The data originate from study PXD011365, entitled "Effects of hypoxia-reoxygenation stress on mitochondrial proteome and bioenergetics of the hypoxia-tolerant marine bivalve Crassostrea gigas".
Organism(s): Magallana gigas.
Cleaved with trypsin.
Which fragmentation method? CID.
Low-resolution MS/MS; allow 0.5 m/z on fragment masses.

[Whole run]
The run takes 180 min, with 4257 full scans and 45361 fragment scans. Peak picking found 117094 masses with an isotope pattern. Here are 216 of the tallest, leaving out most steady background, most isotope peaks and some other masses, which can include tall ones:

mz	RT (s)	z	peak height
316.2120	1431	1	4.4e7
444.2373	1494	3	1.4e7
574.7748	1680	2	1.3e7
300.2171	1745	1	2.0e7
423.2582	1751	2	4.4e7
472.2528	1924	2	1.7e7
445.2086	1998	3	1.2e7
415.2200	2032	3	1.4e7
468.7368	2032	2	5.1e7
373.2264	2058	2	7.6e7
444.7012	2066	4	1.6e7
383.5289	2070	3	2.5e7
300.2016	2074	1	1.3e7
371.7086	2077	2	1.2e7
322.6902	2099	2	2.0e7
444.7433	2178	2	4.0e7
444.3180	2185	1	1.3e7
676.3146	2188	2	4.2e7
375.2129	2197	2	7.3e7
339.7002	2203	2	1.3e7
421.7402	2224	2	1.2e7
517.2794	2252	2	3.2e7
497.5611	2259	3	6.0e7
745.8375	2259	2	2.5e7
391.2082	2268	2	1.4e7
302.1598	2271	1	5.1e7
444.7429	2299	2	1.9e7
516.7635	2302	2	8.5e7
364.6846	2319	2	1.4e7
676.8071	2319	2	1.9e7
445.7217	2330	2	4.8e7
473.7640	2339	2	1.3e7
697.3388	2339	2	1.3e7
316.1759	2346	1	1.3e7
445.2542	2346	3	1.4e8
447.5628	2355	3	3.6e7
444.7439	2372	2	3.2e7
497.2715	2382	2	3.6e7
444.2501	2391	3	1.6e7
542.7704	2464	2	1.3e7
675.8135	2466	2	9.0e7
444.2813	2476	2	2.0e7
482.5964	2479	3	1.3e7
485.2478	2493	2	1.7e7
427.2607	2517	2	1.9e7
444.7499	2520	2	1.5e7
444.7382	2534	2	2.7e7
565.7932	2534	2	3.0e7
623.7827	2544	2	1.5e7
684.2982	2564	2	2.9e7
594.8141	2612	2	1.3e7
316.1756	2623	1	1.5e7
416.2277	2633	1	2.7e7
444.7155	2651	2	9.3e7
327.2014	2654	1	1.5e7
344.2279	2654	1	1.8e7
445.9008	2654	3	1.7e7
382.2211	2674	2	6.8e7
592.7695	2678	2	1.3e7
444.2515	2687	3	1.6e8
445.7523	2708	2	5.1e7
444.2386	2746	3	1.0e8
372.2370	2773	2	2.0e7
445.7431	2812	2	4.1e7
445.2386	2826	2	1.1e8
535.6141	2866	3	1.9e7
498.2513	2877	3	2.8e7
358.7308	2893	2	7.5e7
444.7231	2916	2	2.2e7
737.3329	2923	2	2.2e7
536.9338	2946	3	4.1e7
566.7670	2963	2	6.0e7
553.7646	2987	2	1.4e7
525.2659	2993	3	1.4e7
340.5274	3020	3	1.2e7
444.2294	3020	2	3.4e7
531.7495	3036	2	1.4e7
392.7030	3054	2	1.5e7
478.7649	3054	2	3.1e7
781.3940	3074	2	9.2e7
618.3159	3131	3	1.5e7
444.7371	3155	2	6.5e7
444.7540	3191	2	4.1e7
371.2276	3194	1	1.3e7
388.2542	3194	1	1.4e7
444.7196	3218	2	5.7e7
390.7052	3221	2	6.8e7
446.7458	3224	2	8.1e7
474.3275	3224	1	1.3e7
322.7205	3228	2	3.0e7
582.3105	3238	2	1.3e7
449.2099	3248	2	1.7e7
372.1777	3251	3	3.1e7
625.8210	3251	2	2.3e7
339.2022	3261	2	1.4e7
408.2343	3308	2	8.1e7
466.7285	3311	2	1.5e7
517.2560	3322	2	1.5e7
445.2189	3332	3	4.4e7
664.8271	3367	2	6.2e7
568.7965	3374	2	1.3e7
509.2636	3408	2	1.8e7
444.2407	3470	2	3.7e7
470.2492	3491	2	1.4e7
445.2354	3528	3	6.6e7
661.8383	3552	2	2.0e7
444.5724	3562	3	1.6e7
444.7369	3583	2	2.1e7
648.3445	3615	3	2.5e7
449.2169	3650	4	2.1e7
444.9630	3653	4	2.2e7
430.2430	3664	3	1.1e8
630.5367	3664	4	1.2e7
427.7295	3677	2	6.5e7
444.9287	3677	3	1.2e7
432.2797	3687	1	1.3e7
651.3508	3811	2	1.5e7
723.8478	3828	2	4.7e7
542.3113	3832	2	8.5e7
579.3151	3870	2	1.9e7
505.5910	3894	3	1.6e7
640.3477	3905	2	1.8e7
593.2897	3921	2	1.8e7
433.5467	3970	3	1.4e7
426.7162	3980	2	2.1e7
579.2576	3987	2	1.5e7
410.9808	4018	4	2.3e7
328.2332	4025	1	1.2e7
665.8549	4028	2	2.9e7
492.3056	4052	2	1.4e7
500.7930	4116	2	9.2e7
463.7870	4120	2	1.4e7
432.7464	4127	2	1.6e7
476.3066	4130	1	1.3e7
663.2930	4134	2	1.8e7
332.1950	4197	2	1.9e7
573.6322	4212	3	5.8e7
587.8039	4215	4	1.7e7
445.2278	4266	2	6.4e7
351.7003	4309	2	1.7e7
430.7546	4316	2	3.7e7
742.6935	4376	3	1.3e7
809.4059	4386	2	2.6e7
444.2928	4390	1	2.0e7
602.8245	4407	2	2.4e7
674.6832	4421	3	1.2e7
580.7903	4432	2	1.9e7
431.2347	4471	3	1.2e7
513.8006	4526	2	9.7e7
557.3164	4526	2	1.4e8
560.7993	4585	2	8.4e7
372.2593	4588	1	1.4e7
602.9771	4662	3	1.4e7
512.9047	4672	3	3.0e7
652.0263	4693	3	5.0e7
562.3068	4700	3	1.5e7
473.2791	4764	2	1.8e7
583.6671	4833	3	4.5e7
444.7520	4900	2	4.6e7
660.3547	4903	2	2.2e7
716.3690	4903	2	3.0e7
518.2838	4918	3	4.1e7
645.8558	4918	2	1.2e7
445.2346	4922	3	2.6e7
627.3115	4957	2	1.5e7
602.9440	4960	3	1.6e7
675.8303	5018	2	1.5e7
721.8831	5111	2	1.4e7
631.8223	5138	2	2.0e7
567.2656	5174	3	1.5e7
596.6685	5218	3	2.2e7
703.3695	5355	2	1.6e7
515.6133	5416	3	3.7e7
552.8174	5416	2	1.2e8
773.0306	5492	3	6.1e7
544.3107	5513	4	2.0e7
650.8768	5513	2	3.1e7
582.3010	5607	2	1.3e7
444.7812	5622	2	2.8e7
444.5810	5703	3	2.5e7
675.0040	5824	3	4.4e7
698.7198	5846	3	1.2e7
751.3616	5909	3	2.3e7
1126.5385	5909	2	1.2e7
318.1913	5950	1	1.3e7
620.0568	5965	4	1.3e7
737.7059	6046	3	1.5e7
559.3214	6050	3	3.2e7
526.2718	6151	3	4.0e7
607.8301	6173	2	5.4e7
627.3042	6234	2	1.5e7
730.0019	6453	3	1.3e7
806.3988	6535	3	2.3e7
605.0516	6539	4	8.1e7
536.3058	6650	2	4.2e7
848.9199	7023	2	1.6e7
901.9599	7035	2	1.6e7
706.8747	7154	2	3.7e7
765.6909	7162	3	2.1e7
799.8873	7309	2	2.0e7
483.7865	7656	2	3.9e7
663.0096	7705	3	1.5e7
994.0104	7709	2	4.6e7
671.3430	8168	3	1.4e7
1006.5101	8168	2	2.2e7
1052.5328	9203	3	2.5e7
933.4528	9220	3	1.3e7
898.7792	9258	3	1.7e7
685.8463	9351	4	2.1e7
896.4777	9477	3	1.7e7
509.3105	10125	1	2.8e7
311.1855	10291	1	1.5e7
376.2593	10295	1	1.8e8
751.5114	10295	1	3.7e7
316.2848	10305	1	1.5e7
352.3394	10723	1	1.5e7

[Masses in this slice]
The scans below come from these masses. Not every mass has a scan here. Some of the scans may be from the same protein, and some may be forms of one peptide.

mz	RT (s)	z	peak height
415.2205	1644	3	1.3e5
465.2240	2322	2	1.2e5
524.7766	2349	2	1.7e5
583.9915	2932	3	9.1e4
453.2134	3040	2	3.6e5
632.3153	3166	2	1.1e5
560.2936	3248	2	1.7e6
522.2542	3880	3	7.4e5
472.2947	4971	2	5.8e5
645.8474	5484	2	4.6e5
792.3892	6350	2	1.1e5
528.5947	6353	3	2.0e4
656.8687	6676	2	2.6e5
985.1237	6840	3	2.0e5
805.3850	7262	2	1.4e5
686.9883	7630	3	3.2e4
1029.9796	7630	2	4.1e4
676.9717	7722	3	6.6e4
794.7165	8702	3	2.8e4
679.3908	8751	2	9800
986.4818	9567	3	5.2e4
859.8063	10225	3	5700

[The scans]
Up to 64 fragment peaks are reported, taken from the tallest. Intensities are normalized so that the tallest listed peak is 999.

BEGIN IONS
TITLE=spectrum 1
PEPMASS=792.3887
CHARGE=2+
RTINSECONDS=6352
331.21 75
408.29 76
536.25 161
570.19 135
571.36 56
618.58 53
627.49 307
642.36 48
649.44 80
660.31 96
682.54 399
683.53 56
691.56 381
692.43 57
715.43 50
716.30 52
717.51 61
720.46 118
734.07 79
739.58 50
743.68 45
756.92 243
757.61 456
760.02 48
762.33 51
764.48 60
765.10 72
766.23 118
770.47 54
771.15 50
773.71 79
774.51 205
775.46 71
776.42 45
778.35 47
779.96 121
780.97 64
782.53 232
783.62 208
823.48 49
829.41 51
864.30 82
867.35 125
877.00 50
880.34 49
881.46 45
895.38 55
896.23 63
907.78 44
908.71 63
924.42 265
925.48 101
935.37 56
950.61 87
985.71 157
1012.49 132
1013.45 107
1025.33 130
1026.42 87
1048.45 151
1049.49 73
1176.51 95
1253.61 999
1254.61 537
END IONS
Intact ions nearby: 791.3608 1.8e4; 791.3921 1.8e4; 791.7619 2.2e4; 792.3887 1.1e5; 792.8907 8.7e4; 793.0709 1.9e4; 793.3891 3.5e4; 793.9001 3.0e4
Suggested sequence: AMQPMTGFAIQFNK
Probability: 0.99
Also possible: n/a
Protein: AP complex subunit beta (A0A8W8MUL7, Magallana gigas)
Marked peaks:
  408.29 y3
  536.25 y4
  649.44 y5
  720.46 y6
  867.35 y7
  924.42 y8
  1253.61 y11
  627.49 y11^2
  691.56 y12^2
  756.92 y13^2
  331.21 b3
  660.31 b6
  864.30 b8
  935.37 b9
  1048.45 b10
  1176.51 b11
  682.54 y12-18^2
  642.36 b6-18
  925.48 y8 iso1
  1049.49 b10 iso1
  1254.61 y11 iso1

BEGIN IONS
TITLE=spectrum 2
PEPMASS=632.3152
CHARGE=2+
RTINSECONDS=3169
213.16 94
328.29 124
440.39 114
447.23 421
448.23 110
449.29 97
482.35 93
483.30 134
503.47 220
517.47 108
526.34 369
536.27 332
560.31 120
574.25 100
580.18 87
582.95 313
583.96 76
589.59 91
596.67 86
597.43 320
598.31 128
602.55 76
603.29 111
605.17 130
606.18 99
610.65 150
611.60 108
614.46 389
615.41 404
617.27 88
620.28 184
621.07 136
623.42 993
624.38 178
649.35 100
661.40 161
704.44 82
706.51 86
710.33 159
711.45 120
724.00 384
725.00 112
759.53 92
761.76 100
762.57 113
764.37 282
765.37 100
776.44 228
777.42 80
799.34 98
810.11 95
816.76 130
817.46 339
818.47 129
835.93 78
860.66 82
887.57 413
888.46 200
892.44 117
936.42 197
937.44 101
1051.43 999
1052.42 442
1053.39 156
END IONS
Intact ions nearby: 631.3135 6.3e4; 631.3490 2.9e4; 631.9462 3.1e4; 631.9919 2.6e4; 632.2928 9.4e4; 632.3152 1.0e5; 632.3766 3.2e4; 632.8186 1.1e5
Suggested sequence: VLDC(cam)DTITQAK
Probability: 0.99
Also possible: n/a
Protein: IPT/TIG domain-containing protein (A0A8W8LRI4, Magallana gigas)
Marked peaks:
  447.23 y4
  560.31 y5
  661.40 y6
  776.44 y7
  936.42 y8
  1051.43 y9
  526.34 y9^2
  582.95 y10^2
  213.16 b2
  603.29 b5
  817.46 b7
  799.34 b7-18
  623.42 p-18^2
  448.23 y4 iso1
  777.42 y7 iso1
  818.47 b7 iso1
  937.44 y8 iso1
  1052.42 y9 iso1

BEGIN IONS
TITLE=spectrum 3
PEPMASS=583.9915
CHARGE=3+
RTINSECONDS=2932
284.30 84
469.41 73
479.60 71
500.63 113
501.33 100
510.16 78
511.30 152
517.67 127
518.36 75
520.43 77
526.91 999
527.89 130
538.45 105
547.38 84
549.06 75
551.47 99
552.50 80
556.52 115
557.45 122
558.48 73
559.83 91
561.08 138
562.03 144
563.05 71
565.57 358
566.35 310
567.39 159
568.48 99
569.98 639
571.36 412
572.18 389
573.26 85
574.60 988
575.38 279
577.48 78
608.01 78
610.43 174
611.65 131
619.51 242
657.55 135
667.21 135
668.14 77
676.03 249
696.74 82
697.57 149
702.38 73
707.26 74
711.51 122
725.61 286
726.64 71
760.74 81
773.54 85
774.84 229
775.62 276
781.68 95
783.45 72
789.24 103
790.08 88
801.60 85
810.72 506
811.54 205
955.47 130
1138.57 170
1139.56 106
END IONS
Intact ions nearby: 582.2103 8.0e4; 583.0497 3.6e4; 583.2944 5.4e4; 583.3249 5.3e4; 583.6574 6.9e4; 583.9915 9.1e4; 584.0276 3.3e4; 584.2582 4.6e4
Suggested sequence: KAVVIVPTEEDYKTR isolated at M+2
Probability: 0.99
Also possible: n/a
Protein: Uncharacterized protein (A0A8W8LIF9, Magallana gigas)
Marked peaks:
  567.39 y4
  284.30 y4^2
  1138.57 y9
  569.98 y9^2
  619.51 y10^2
  676.03 y11^2
  725.61 y12^2
  774.84 y13^2
  810.72 y14^2
  511.30 b5
  610.43 b6
  469.41 b9^2
  801.60 y14-18^2
  577.48 p-18^3
  1139.56 y9 iso1

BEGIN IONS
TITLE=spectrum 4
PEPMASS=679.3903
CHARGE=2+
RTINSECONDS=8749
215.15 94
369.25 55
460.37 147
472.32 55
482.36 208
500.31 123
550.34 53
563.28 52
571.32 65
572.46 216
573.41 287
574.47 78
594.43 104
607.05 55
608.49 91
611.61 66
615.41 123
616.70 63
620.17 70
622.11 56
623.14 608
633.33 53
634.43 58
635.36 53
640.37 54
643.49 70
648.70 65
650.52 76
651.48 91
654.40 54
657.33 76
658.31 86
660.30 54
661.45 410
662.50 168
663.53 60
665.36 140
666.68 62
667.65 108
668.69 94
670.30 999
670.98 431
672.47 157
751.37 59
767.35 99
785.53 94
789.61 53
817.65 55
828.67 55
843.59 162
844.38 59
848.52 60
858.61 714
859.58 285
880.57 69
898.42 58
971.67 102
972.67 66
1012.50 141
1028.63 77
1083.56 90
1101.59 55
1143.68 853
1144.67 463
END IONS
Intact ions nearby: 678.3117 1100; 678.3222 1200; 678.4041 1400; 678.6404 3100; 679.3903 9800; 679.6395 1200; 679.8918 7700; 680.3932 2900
Suggested sequence: LTN(deam)GIWVLAELK
Probability: 0.98
Also possible: n/a
Protein: AP complex subunit beta (A0A8W8MUL7, Magallana gigas)
Marked peaks:
  460.37 y4
  573.41 y5
  672.47 y6
  858.61 y7
  971.67 y8
  1028.63 y9
  1143.68 y10
  572.46 y10^2
  623.14 y11^2
  215.15 b2
  500.31 b5
  785.53 b7
  898.42 b8
  654.40 y6-18
  369.25 b4-18
  482.36 b5-18
  880.57 b8-18
  472.32 a5
  670.30 p-18^2
  574.47 y5 iso1
  859.58 y7 iso1
  972.67 y8 iso1
  1144.67 y10 iso1

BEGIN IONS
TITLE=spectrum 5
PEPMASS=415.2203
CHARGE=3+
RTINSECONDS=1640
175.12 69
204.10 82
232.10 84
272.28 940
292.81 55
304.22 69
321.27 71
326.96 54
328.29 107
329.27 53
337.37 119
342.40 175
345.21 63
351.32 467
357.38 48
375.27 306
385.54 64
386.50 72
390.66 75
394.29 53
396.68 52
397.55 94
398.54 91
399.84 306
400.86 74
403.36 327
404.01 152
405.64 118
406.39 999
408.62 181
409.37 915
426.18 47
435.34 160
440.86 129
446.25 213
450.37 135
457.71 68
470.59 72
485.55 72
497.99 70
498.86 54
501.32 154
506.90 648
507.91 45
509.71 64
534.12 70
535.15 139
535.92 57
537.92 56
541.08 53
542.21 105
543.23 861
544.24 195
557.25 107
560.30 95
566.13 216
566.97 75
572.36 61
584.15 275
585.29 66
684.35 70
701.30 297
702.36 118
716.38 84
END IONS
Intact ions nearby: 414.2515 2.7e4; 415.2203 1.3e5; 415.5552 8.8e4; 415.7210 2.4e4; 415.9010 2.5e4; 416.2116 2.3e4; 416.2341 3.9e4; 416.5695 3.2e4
Suggested sequence: C(cam)AIKVEPAAER
Probability: 0.99
Also possible: n/a
Protein: AP complex subunit beta (A0A8W8MUL7, Magallana gigas)
Marked peaks:
  175.12 y1
  304.22 y2
  375.27 y3
  446.25 y4
  543.23 y5
  272.28 y5^2
  450.37 y8^2
  506.90 y9^2
  542.21 y10^2
  232.10 b2
  345.21 b3
  572.36 b5
  701.30 b6
  351.32 b6^2
  399.84 b7^2
  435.34 b8^2
  535.15 b10^2
  342.40 b6-18^2
  204.10 a2
  409.37 p-18^3
  544.24 y5 iso1
  702.36 b6 iso1

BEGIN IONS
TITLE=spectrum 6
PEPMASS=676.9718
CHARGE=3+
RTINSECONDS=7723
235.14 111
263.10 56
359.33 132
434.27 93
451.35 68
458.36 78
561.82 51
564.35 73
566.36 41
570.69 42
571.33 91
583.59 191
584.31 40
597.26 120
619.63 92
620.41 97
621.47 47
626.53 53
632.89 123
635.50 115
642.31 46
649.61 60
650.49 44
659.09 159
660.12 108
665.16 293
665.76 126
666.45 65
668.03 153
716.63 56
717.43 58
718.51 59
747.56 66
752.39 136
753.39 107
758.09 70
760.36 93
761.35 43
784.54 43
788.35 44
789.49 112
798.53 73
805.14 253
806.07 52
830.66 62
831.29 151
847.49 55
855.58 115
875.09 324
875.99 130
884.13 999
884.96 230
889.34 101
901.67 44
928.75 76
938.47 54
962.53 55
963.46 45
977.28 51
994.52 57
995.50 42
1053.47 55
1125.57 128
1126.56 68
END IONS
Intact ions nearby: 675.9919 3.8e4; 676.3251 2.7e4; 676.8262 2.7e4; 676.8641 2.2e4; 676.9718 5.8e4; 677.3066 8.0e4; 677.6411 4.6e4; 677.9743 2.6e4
Suggested sequence: DFGTDYAKLEEYYMQR
Probability: 0.99
Also possible: n/a
Protein: beta-N-acetylhexosaminidase (CGI_10001718, K1Q6V0, Magallana gigas)
Marked peaks:
  434.27 y3
  597.26 y4
  760.36 y5
  889.34 y6
  566.36 y8^2
  665.76 y10^2
  747.56 y11^2
  805.14 y12^2
  855.58 y13^2
  884.13 y14^2
  263.10 b2
  635.50 b11^2
  798.53 b13^2
  875.09 y14-18^2
  752.39 b7-18
  789.49 b13-18^2
  235.14 a2
  761.35 y5 iso1

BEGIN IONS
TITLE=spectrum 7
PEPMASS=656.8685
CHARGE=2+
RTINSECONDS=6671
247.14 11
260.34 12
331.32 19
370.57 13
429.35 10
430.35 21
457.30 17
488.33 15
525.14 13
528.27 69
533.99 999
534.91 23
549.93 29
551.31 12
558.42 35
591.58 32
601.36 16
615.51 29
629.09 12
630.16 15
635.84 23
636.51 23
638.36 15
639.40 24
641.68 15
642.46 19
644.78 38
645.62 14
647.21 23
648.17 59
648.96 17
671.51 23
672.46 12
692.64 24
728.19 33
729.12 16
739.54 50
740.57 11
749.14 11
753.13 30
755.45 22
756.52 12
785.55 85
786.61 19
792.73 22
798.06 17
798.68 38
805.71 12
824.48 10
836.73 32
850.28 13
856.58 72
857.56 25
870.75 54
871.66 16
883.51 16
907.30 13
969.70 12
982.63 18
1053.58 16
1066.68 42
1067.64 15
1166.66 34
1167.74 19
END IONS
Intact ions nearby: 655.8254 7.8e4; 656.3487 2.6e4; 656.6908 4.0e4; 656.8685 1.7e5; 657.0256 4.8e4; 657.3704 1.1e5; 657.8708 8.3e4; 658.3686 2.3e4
Suggested sequence: MDPLANLQVAIK
Probability: 0.99
Also possible: n/a
Protein: AP complex subunit beta (A0A8W8MUL7, Magallana gigas)
Marked peaks:
  430.35 y4
  558.42 y5
  671.51 y6
  785.55 y7
  856.58 y8
  1066.68 y10
  533.99 y10^2
  591.58 y11^2
  528.27 b5
  755.45 b7
  1166.66 b11
  672.46 y6 iso1
  756.52 b7 iso1
  786.61 y7 iso1
  857.56 y8 iso1
  1067.64 y10 iso1
  1167.74 b11 iso1

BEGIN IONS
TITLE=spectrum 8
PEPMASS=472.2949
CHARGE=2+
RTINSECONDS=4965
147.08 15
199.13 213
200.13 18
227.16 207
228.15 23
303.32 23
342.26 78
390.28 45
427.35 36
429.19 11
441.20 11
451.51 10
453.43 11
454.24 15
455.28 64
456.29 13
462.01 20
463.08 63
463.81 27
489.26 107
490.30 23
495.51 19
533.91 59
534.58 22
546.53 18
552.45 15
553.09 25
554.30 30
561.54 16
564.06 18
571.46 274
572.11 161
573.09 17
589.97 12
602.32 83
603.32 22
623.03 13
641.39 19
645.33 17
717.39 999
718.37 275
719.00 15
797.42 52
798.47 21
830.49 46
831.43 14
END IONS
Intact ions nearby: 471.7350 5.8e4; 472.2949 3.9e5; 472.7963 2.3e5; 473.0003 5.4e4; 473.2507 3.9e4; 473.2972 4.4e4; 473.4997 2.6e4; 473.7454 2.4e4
Suggested sequence: LLDIVSGVK
Probability: 0.99
Also possible: n/a
Protein: beta-N-acetylhexosaminidase (CGI_10001718, K1Q6V0, Magallana gigas)
Marked peaks:
  147.08 y1
  303.32 y3
  390.28 y4
  489.26 y5
  602.32 y6
  717.39 y7
  830.49 y8
  227.16 b2
  342.26 b3
  455.28 b4
  554.30 b5
  641.39 b6
  797.42 b8
  199.13 a2
  427.35 a4
  456.29 b4 iso1
  490.30 y5 iso1
  603.32 y6 iso1
  718.37 y7 iso1
  798.47 b8 iso1
  831.43 y8 iso1

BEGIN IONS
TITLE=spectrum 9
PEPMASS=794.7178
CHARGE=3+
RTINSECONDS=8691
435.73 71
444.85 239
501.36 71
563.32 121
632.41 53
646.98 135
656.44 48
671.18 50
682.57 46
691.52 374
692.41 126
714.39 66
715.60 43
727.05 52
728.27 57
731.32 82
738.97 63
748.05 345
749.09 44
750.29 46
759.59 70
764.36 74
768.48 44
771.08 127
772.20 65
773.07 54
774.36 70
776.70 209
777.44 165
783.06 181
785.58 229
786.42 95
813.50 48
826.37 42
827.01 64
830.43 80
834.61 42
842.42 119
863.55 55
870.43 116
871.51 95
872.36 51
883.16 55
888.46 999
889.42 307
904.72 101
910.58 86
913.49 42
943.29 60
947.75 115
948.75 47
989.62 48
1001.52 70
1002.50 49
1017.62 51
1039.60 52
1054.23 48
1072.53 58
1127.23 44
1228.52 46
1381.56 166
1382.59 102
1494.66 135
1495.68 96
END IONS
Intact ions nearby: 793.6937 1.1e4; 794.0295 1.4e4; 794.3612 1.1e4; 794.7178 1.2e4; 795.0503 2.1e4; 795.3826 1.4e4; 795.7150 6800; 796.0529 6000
Suggested sequence: VDGNTMIVMDSFALPVEGTETR
Probability: 0.90
Also possible: n/a
Protein: COP9 signalosome complex subunit 5 (A0A8W8NYM8, Magallana gigas)
Marked peaks:
  563.32 y5
  888.46 y8
  444.85 y8^2
  1001.52 y9
  501.36 y9^2
  1072.53 y10
  776.70 y14^2
  826.37 y15^2
  883.16 y16^2
  731.32 b7
  830.43 b8
  1381.56 b13
  691.52 b13^2
  1494.66 b14
  748.05 b14^2
  910.58 b17^2
  989.62 b19^2
  1054.23 b20^2
  774.36 y7-17
  870.43 y8-18
  714.39 b7-17
  646.98 b12-18^2
  738.97 b14-18^2
  889.42 y8 iso1
  1002.50 y9 iso1
  1382.59 b13 iso1
  1495.68 b14 iso1

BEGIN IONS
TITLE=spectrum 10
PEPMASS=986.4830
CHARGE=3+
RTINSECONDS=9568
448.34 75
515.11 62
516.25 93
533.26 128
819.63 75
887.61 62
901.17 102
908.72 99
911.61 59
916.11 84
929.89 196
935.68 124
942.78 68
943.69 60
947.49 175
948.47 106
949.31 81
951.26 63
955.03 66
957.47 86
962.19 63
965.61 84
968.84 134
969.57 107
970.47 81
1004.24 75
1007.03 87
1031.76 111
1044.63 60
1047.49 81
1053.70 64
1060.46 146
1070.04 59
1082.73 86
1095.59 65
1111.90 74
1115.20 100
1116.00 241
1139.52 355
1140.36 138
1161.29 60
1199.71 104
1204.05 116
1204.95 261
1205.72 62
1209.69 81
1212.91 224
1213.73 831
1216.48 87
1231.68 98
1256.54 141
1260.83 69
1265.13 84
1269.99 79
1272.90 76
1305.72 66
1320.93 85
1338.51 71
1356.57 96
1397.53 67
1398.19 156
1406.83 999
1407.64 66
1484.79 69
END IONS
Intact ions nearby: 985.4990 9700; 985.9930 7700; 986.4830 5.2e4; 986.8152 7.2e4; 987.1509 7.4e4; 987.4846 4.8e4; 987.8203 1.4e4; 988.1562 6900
Suggested sequence: ANFSLPEEGVLFDSIEYVEQELEATK
Probability: 0.90
Also possible: n/a
Protein: Uncharacterized protein (A0A8W8LIF9, Magallana gigas)
Marked peaks:
  448.34 y4
  947.49 y8
  1209.69 y10
  1338.51 y11
  901.17 y15^2
  957.47 y16^2
  1007.03 y17^2
  1212.91 y21^2
  1269.99 y22^2
  533.26 b5
  1044.63 b10
  1204.05 y21-18^2
  516.25 b5-17
  1139.52 b11-18
  948.47 y8 iso1
  1140.36 b11-18 iso1

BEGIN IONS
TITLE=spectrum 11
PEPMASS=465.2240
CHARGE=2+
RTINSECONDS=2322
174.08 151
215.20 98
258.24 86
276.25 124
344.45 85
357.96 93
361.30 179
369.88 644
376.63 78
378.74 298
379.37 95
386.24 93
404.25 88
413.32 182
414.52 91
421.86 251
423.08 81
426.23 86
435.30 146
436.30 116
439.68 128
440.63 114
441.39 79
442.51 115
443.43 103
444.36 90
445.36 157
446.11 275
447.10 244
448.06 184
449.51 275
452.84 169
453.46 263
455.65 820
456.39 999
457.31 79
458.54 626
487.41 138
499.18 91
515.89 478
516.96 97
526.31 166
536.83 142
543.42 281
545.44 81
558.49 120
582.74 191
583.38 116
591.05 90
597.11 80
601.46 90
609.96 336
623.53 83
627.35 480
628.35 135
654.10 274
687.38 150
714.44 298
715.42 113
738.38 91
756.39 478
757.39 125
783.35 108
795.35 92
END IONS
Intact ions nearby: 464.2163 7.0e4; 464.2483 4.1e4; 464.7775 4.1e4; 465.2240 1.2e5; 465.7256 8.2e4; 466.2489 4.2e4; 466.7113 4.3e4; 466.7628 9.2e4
Suggested sequence: (ac)-METIHEK
Probability: 0.99
Also possible: n/a
Protein: Adipose-secreted signaling protein (A0A8W8ILY3, Magallana gigas)
Marked peaks:
  276.25 y2
  413.32 y3
  526.31 y4
  627.35 y5
  756.39 y6
  378.74 y6^2
  174.08 b1
  404.25 b3
  783.35 b6
  738.38 y6-18
  369.88 y6-18^2
  386.24 b3-18
  456.39 p-18^2
  628.35 y5 iso1
  757.39 y6 iso1

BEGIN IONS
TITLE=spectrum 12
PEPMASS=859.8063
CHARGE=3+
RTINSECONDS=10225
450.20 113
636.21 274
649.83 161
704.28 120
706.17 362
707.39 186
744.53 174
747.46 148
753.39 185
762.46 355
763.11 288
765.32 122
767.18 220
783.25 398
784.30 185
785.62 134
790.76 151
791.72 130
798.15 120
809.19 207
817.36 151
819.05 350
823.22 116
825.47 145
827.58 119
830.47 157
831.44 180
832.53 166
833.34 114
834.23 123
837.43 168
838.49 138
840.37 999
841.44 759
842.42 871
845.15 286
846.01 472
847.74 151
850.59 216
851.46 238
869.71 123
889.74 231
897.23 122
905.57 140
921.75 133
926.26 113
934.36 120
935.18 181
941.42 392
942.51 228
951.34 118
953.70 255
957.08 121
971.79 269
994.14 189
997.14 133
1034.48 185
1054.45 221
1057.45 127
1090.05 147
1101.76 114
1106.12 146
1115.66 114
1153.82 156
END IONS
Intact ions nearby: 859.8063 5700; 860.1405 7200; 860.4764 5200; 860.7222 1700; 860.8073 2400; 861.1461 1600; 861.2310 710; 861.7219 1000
Suggested sequence: VLWWSIAQTVILLITGFWQM(ox)R
Probability: 0.99
Also possible: n/a
Protein: GOLD domain-containing protein (A0A8W8IHB1, Magallana gigas)
Marked peaks:
  450.20 y3
  636.21 y4
  783.25 y5
  840.37 y6
  941.42 y7
  1054.45 y8
  897.23 y15^2
  953.70 y16^2
  997.14 y17^2
  1090.05 y18^2
  706.17 b12^2
  762.46 b13^2
  819.05 b14^2
  869.71 b15^2
  971.79 b17^2
  765.32 y5-18
  784.30 y5 iso1
  942.51 y7 iso1

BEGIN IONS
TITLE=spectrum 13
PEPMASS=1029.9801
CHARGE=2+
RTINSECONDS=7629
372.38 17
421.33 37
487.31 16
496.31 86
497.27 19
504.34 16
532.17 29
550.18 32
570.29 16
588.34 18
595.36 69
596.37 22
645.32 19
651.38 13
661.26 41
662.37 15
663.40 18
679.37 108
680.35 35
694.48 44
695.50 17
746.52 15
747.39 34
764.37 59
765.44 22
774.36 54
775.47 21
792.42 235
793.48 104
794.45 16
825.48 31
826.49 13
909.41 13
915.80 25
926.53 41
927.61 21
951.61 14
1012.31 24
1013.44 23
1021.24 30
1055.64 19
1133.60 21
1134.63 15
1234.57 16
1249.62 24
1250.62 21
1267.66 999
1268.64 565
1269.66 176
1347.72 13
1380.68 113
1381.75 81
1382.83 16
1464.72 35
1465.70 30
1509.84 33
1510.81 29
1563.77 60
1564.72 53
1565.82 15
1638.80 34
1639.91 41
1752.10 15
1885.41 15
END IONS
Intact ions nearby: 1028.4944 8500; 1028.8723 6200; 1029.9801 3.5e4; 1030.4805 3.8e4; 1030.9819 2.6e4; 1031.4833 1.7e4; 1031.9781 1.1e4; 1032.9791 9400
Suggested sequence: C(cam)FIEEIPDETMVVGTYR
Probability: 0.99
Also possible: n/a
Protein: GOLD domain-containing protein (A0A8W8IHB1, Magallana gigas)
Marked peaks:
  496.31 y4
  595.36 y5
  694.48 y6
  825.48 y7
  926.53 y8
  1267.66 y11
  1380.68 y12
  1509.84 y13
  1638.80 y14
  550.18 b4
  679.37 b5
  792.42 b6
  1133.60 b9
  1234.57 b10
  1464.72 b12
  1563.77 b13
  1249.62 y11-18
  532.17 b4-18
  661.26 b5-18
  774.36 b6-18
  764.37 a6
  1021.24 p-18^2
  497.27 y4 iso1
  596.37 y5 iso1
  662.37 b5-18 iso1
  680.35 b5 iso1
  695.50 y6 iso1
  775.47 b6-18 iso1
  793.48 b6 iso1
  826.49 y7 iso1
  927.61 y8 iso1
  1134.63 b9 iso1
  1268.64 y11 iso1
  1381.75 y12 iso1
  1465.70 b12 iso1
  1510.81 y13 iso1
  1564.72 b13 iso1
  1639.91 y14 iso1

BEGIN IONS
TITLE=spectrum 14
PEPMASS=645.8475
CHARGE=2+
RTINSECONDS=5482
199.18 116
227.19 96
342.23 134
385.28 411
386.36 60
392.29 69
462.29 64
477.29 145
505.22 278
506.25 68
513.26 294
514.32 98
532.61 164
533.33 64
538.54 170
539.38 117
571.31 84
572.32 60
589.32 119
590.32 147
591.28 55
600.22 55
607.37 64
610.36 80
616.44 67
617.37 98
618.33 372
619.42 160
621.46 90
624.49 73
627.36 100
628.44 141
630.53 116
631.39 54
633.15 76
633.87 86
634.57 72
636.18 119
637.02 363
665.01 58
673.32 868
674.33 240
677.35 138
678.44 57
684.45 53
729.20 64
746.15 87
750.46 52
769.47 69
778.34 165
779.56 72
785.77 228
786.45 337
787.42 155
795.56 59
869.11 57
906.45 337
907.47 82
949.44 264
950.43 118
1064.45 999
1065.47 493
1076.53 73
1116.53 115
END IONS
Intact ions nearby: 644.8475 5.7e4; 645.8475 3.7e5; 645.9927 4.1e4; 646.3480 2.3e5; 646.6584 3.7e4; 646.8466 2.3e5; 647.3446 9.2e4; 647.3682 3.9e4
Suggested sequence: IIDYLC(cam)QPLR
Probability: 0.99
Also possible: n/a
Protein: AP complex subunit beta (A0A8W8MUL7, Magallana gigas)
Marked peaks:
  385.28 y3
  513.26 y4
  673.32 y5
  786.45 y6
  949.44 y7
  1064.45 y8
  589.32 y9^2
  227.19 b2
  342.23 b3
  505.22 b4
  618.33 b5
  778.34 b6
  906.45 b7
  1116.53 b9
  769.47 y6-17
  600.22 b5-18
  199.18 a2
  477.29 a4
  590.32 a5
  750.46 a6
  637.02 p-18^2
  386.36 y3 iso1
  506.25 b4 iso1
  514.32 y4 iso1
  619.42 b5 iso1
  674.33 y5 iso1
  787.42 y6 iso1
  907.47 b7 iso1
  950.43 y7 iso1
  1065.47 y8 iso1

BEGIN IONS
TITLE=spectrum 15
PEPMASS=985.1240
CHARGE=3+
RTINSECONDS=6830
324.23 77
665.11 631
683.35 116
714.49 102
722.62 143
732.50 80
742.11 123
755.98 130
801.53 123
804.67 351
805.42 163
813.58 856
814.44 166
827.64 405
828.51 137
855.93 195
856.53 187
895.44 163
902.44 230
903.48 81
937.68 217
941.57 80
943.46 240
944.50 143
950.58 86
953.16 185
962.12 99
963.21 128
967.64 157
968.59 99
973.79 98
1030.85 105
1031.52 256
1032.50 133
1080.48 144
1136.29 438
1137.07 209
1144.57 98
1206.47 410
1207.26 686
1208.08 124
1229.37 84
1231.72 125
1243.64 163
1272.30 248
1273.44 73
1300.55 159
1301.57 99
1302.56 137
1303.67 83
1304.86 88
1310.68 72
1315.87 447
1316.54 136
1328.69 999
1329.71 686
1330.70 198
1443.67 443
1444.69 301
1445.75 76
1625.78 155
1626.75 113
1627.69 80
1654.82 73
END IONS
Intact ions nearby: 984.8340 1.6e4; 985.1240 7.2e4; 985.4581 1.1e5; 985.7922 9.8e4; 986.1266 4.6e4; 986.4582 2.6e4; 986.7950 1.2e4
Suggested sequence: C(cam)YSSGKPN(deam)GQYGPIDPSLETSYGFLSK
Probability: 0.95
Also possible: n/a
Protein: beta-N-acetylhexosaminidase (CGI_10001718, K1Q6V0, Magallana gigas)
Marked peaks:
  714.49 y6
  801.53 y7
  902.44 y8
  1031.52 y9
  1144.57 y10
  1231.72 y11
  1328.69 y12
  665.11 y12^2
  1443.67 y13
  722.62 y13^2
  827.64 y15^2
  855.93 y16^2
  937.68 y17^2
  1136.29 y21^2
  1272.30 y24^2
  1315.87 y25^2
  324.23 b2
  683.35 b6
  895.44 b8
  1080.48 b10
  1243.64 b11
  1300.55 b12
  755.98 b14^2
  1625.78 b15
  813.58 b15^2
  962.12 b18^2
  1310.68 y12-18
  953.16 b18-18^2
  903.48 y8 iso1
  1032.50 y9 iso1
  1301.57 b12 iso1
  1329.71 y12 iso1
  1444.69 y13 iso1
  1626.75 b15 iso1

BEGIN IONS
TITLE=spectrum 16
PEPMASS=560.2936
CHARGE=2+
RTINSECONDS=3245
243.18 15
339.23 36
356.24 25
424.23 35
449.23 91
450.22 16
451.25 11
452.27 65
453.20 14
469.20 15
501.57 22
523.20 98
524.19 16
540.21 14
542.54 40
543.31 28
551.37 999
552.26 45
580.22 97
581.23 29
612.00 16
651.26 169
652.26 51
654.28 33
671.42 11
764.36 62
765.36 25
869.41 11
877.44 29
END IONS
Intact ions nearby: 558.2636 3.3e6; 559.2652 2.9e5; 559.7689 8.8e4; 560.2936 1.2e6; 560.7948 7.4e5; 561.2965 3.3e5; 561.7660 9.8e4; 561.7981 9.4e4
Suggested sequence: QNLLAMSQSK
Probability: 0.99
Also possible: n/a
Protein: beta-N-acetylhexosaminidase (CGI_10001718, K1Q6V0, Magallana gigas)
Marked peaks:
  449.23 y4
  580.22 y5
  651.26 y6
  764.36 y7
  877.44 y8
  356.24 b3
  469.20 b4
  339.23 b3-17
  452.27 b4-17
  523.20 b5-17
  654.28 b6-17
  869.41 b8-17
  551.37 p-18^2
  450.22 y4 iso1
  453.20 b4-17 iso1
  524.19 b5-17 iso1
  581.23 y5 iso1
  652.26 y6 iso1
  765.36 y7 iso1

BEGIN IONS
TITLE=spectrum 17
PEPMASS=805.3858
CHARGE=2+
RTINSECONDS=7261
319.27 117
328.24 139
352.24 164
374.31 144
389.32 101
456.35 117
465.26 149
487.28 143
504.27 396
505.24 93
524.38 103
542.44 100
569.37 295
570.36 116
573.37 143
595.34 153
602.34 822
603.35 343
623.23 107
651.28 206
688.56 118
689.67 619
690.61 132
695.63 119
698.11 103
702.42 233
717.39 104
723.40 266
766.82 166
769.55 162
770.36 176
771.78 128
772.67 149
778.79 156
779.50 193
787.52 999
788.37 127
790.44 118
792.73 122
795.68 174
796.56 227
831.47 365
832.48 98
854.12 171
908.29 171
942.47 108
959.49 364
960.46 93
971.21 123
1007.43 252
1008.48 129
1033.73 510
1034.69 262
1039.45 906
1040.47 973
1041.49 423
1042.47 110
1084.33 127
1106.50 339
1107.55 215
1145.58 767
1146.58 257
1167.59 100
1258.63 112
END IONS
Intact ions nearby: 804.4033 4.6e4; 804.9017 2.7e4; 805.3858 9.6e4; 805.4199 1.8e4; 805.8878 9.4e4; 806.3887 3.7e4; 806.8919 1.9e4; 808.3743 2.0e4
Suggested sequence: GYMIWQEVVDNGAK
Probability: 0.99
Also possible: n/a
Protein: beta-N-acetylhexosaminidase (CGI_10001718, K1Q6V0, Magallana gigas)
Marked peaks:
  389.32 y4
  504.27 y5
  603.35 y6
  702.42 y7
  831.47 y8
  959.49 y9
  1145.58 y10
  573.37 y10^2
  1258.63 y11
  352.24 b3
  465.26 b4
  651.28 b5
  779.50 b6
  908.29 b7
  1007.43 b8
  1106.50 b9
  487.28 y5-17
  942.47 y9-17
  623.23 a5
  796.56 p-18^2
  505.24 y5 iso1
  832.48 y8 iso1
  960.46 y9 iso1
  1008.48 b8 iso1
  1107.55 b9 iso1
  1146.58 y10 iso1

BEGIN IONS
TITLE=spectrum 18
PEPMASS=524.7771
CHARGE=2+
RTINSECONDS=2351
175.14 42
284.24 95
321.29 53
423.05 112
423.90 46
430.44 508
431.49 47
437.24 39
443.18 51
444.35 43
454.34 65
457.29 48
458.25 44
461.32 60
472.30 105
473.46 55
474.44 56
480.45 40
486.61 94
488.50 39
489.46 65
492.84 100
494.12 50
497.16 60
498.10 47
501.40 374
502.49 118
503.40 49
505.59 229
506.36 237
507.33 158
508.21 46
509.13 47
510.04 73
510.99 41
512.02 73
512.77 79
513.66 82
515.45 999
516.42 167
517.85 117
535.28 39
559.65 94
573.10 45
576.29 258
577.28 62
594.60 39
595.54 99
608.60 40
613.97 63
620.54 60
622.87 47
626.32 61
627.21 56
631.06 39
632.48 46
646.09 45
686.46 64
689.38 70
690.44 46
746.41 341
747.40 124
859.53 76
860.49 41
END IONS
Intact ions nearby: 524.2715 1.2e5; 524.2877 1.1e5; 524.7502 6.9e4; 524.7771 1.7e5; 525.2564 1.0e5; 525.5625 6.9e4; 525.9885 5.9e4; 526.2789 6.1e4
Suggested sequence: no reliable match

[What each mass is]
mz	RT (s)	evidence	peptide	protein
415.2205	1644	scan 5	C(cam)AIKVEPAAER	AP complex subunit beta (A0A8W8MUL7)
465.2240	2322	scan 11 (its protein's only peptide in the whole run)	(ac)-METIHEK	Adipose-secreted signaling protein (A0A8W8ILY3) (rests on one peptide)
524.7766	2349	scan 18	unknown	-
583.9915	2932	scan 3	KAVVIVPTEEDYKTR isolated at M+2	Uncharacterized protein (A0A8W8LIF9)
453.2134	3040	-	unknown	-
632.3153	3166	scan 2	VLDC(cam)DTITQAK	IPT/TIG domain-containing protein (A0A8W8LRI4)
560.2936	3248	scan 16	QNLLAMSQSK	beta-N-acetylhexosaminidase (K1Q6V0)
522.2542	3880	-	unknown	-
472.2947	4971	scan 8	LLDIVSGVK	beta-N-acetylhexosaminidase (K1Q6V0)
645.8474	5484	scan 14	IIDYLC(cam)QPLR	AP complex subunit beta (A0A8W8MUL7)
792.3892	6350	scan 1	AMQPMTGFAIQFNK	AP complex subunit beta (A0A8W8MUL7)
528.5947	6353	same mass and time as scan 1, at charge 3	AMQPMTGFAIQFNK	AP complex subunit beta (A0A8W8MUL7)
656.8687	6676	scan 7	MDPLANLQVAIK	AP complex subunit beta (A0A8W8MUL7)
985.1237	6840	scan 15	C(cam)YSSGKPN(deam)GQYGPIDPSLETSYGFLSK	beta-N-acetylhexosaminidase (K1Q6V0)
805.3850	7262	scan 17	GYMIWQEVVDNGAK	beta-N-acetylhexosaminidase (K1Q6V0)
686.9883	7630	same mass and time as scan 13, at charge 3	C(cam)FIEEIPDETMVVGTYR	GOLD domain-containing protein (A0A8W8IHB1)
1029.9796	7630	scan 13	C(cam)FIEEIPDETMVVGTYR	GOLD domain-containing protein (A0A8W8IHB1)
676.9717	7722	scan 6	DFGTDYAKLEEYYMQR	beta-N-acetylhexosaminidase (K1Q6V0)
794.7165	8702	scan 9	VDGNTMIVMDSFALPVEGTETR	COP9 signalosome complex subunit 5 (A0A8W8NYM8)
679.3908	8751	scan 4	LTN(deam)GIWVLAELK	AP complex subunit beta (A0A8W8MUL7)
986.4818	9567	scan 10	ANFSLPEEGVLFDSIEYVEQELEATK	Uncharacterized protein (A0A8W8LIF9)
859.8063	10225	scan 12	VLWWSIAQTVILLITGFWQM(ox)R	GOLD domain-containing protein (A0A8W8IHB1)

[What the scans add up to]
- Scans 1, 4, 5, 7 and 14: 5 peptides of AP complex subunit beta (A0A8W8MUL7, Magallana gigas). These scans cover residues 143-152, 406-416, 765-778, 816-827 and 912-923 of its 956 residues.
- Scans 3 and 10: 2 peptides of Uncharacterized protein (A0A8W8LIF9, Magallana gigas). These scans cover residues 566-580 and 602-627 of its 892 residues.
- Scans 6, 8, 15, 16 and 17: 5 peptides of beta-N-acetylhexosaminidase (CGI_10001718, K1Q6V0, Magallana gigas). These scans cover residues 36-45, 124-150, 190-214 and 216-229 of its 444 residues.
- Scans 12 and 13: 2 peptides of GOLD domain-containing protein (A0A8W8IHB1, Magallana gigas). These scans cover residues 32-48 and 184-204 of its 216 residues.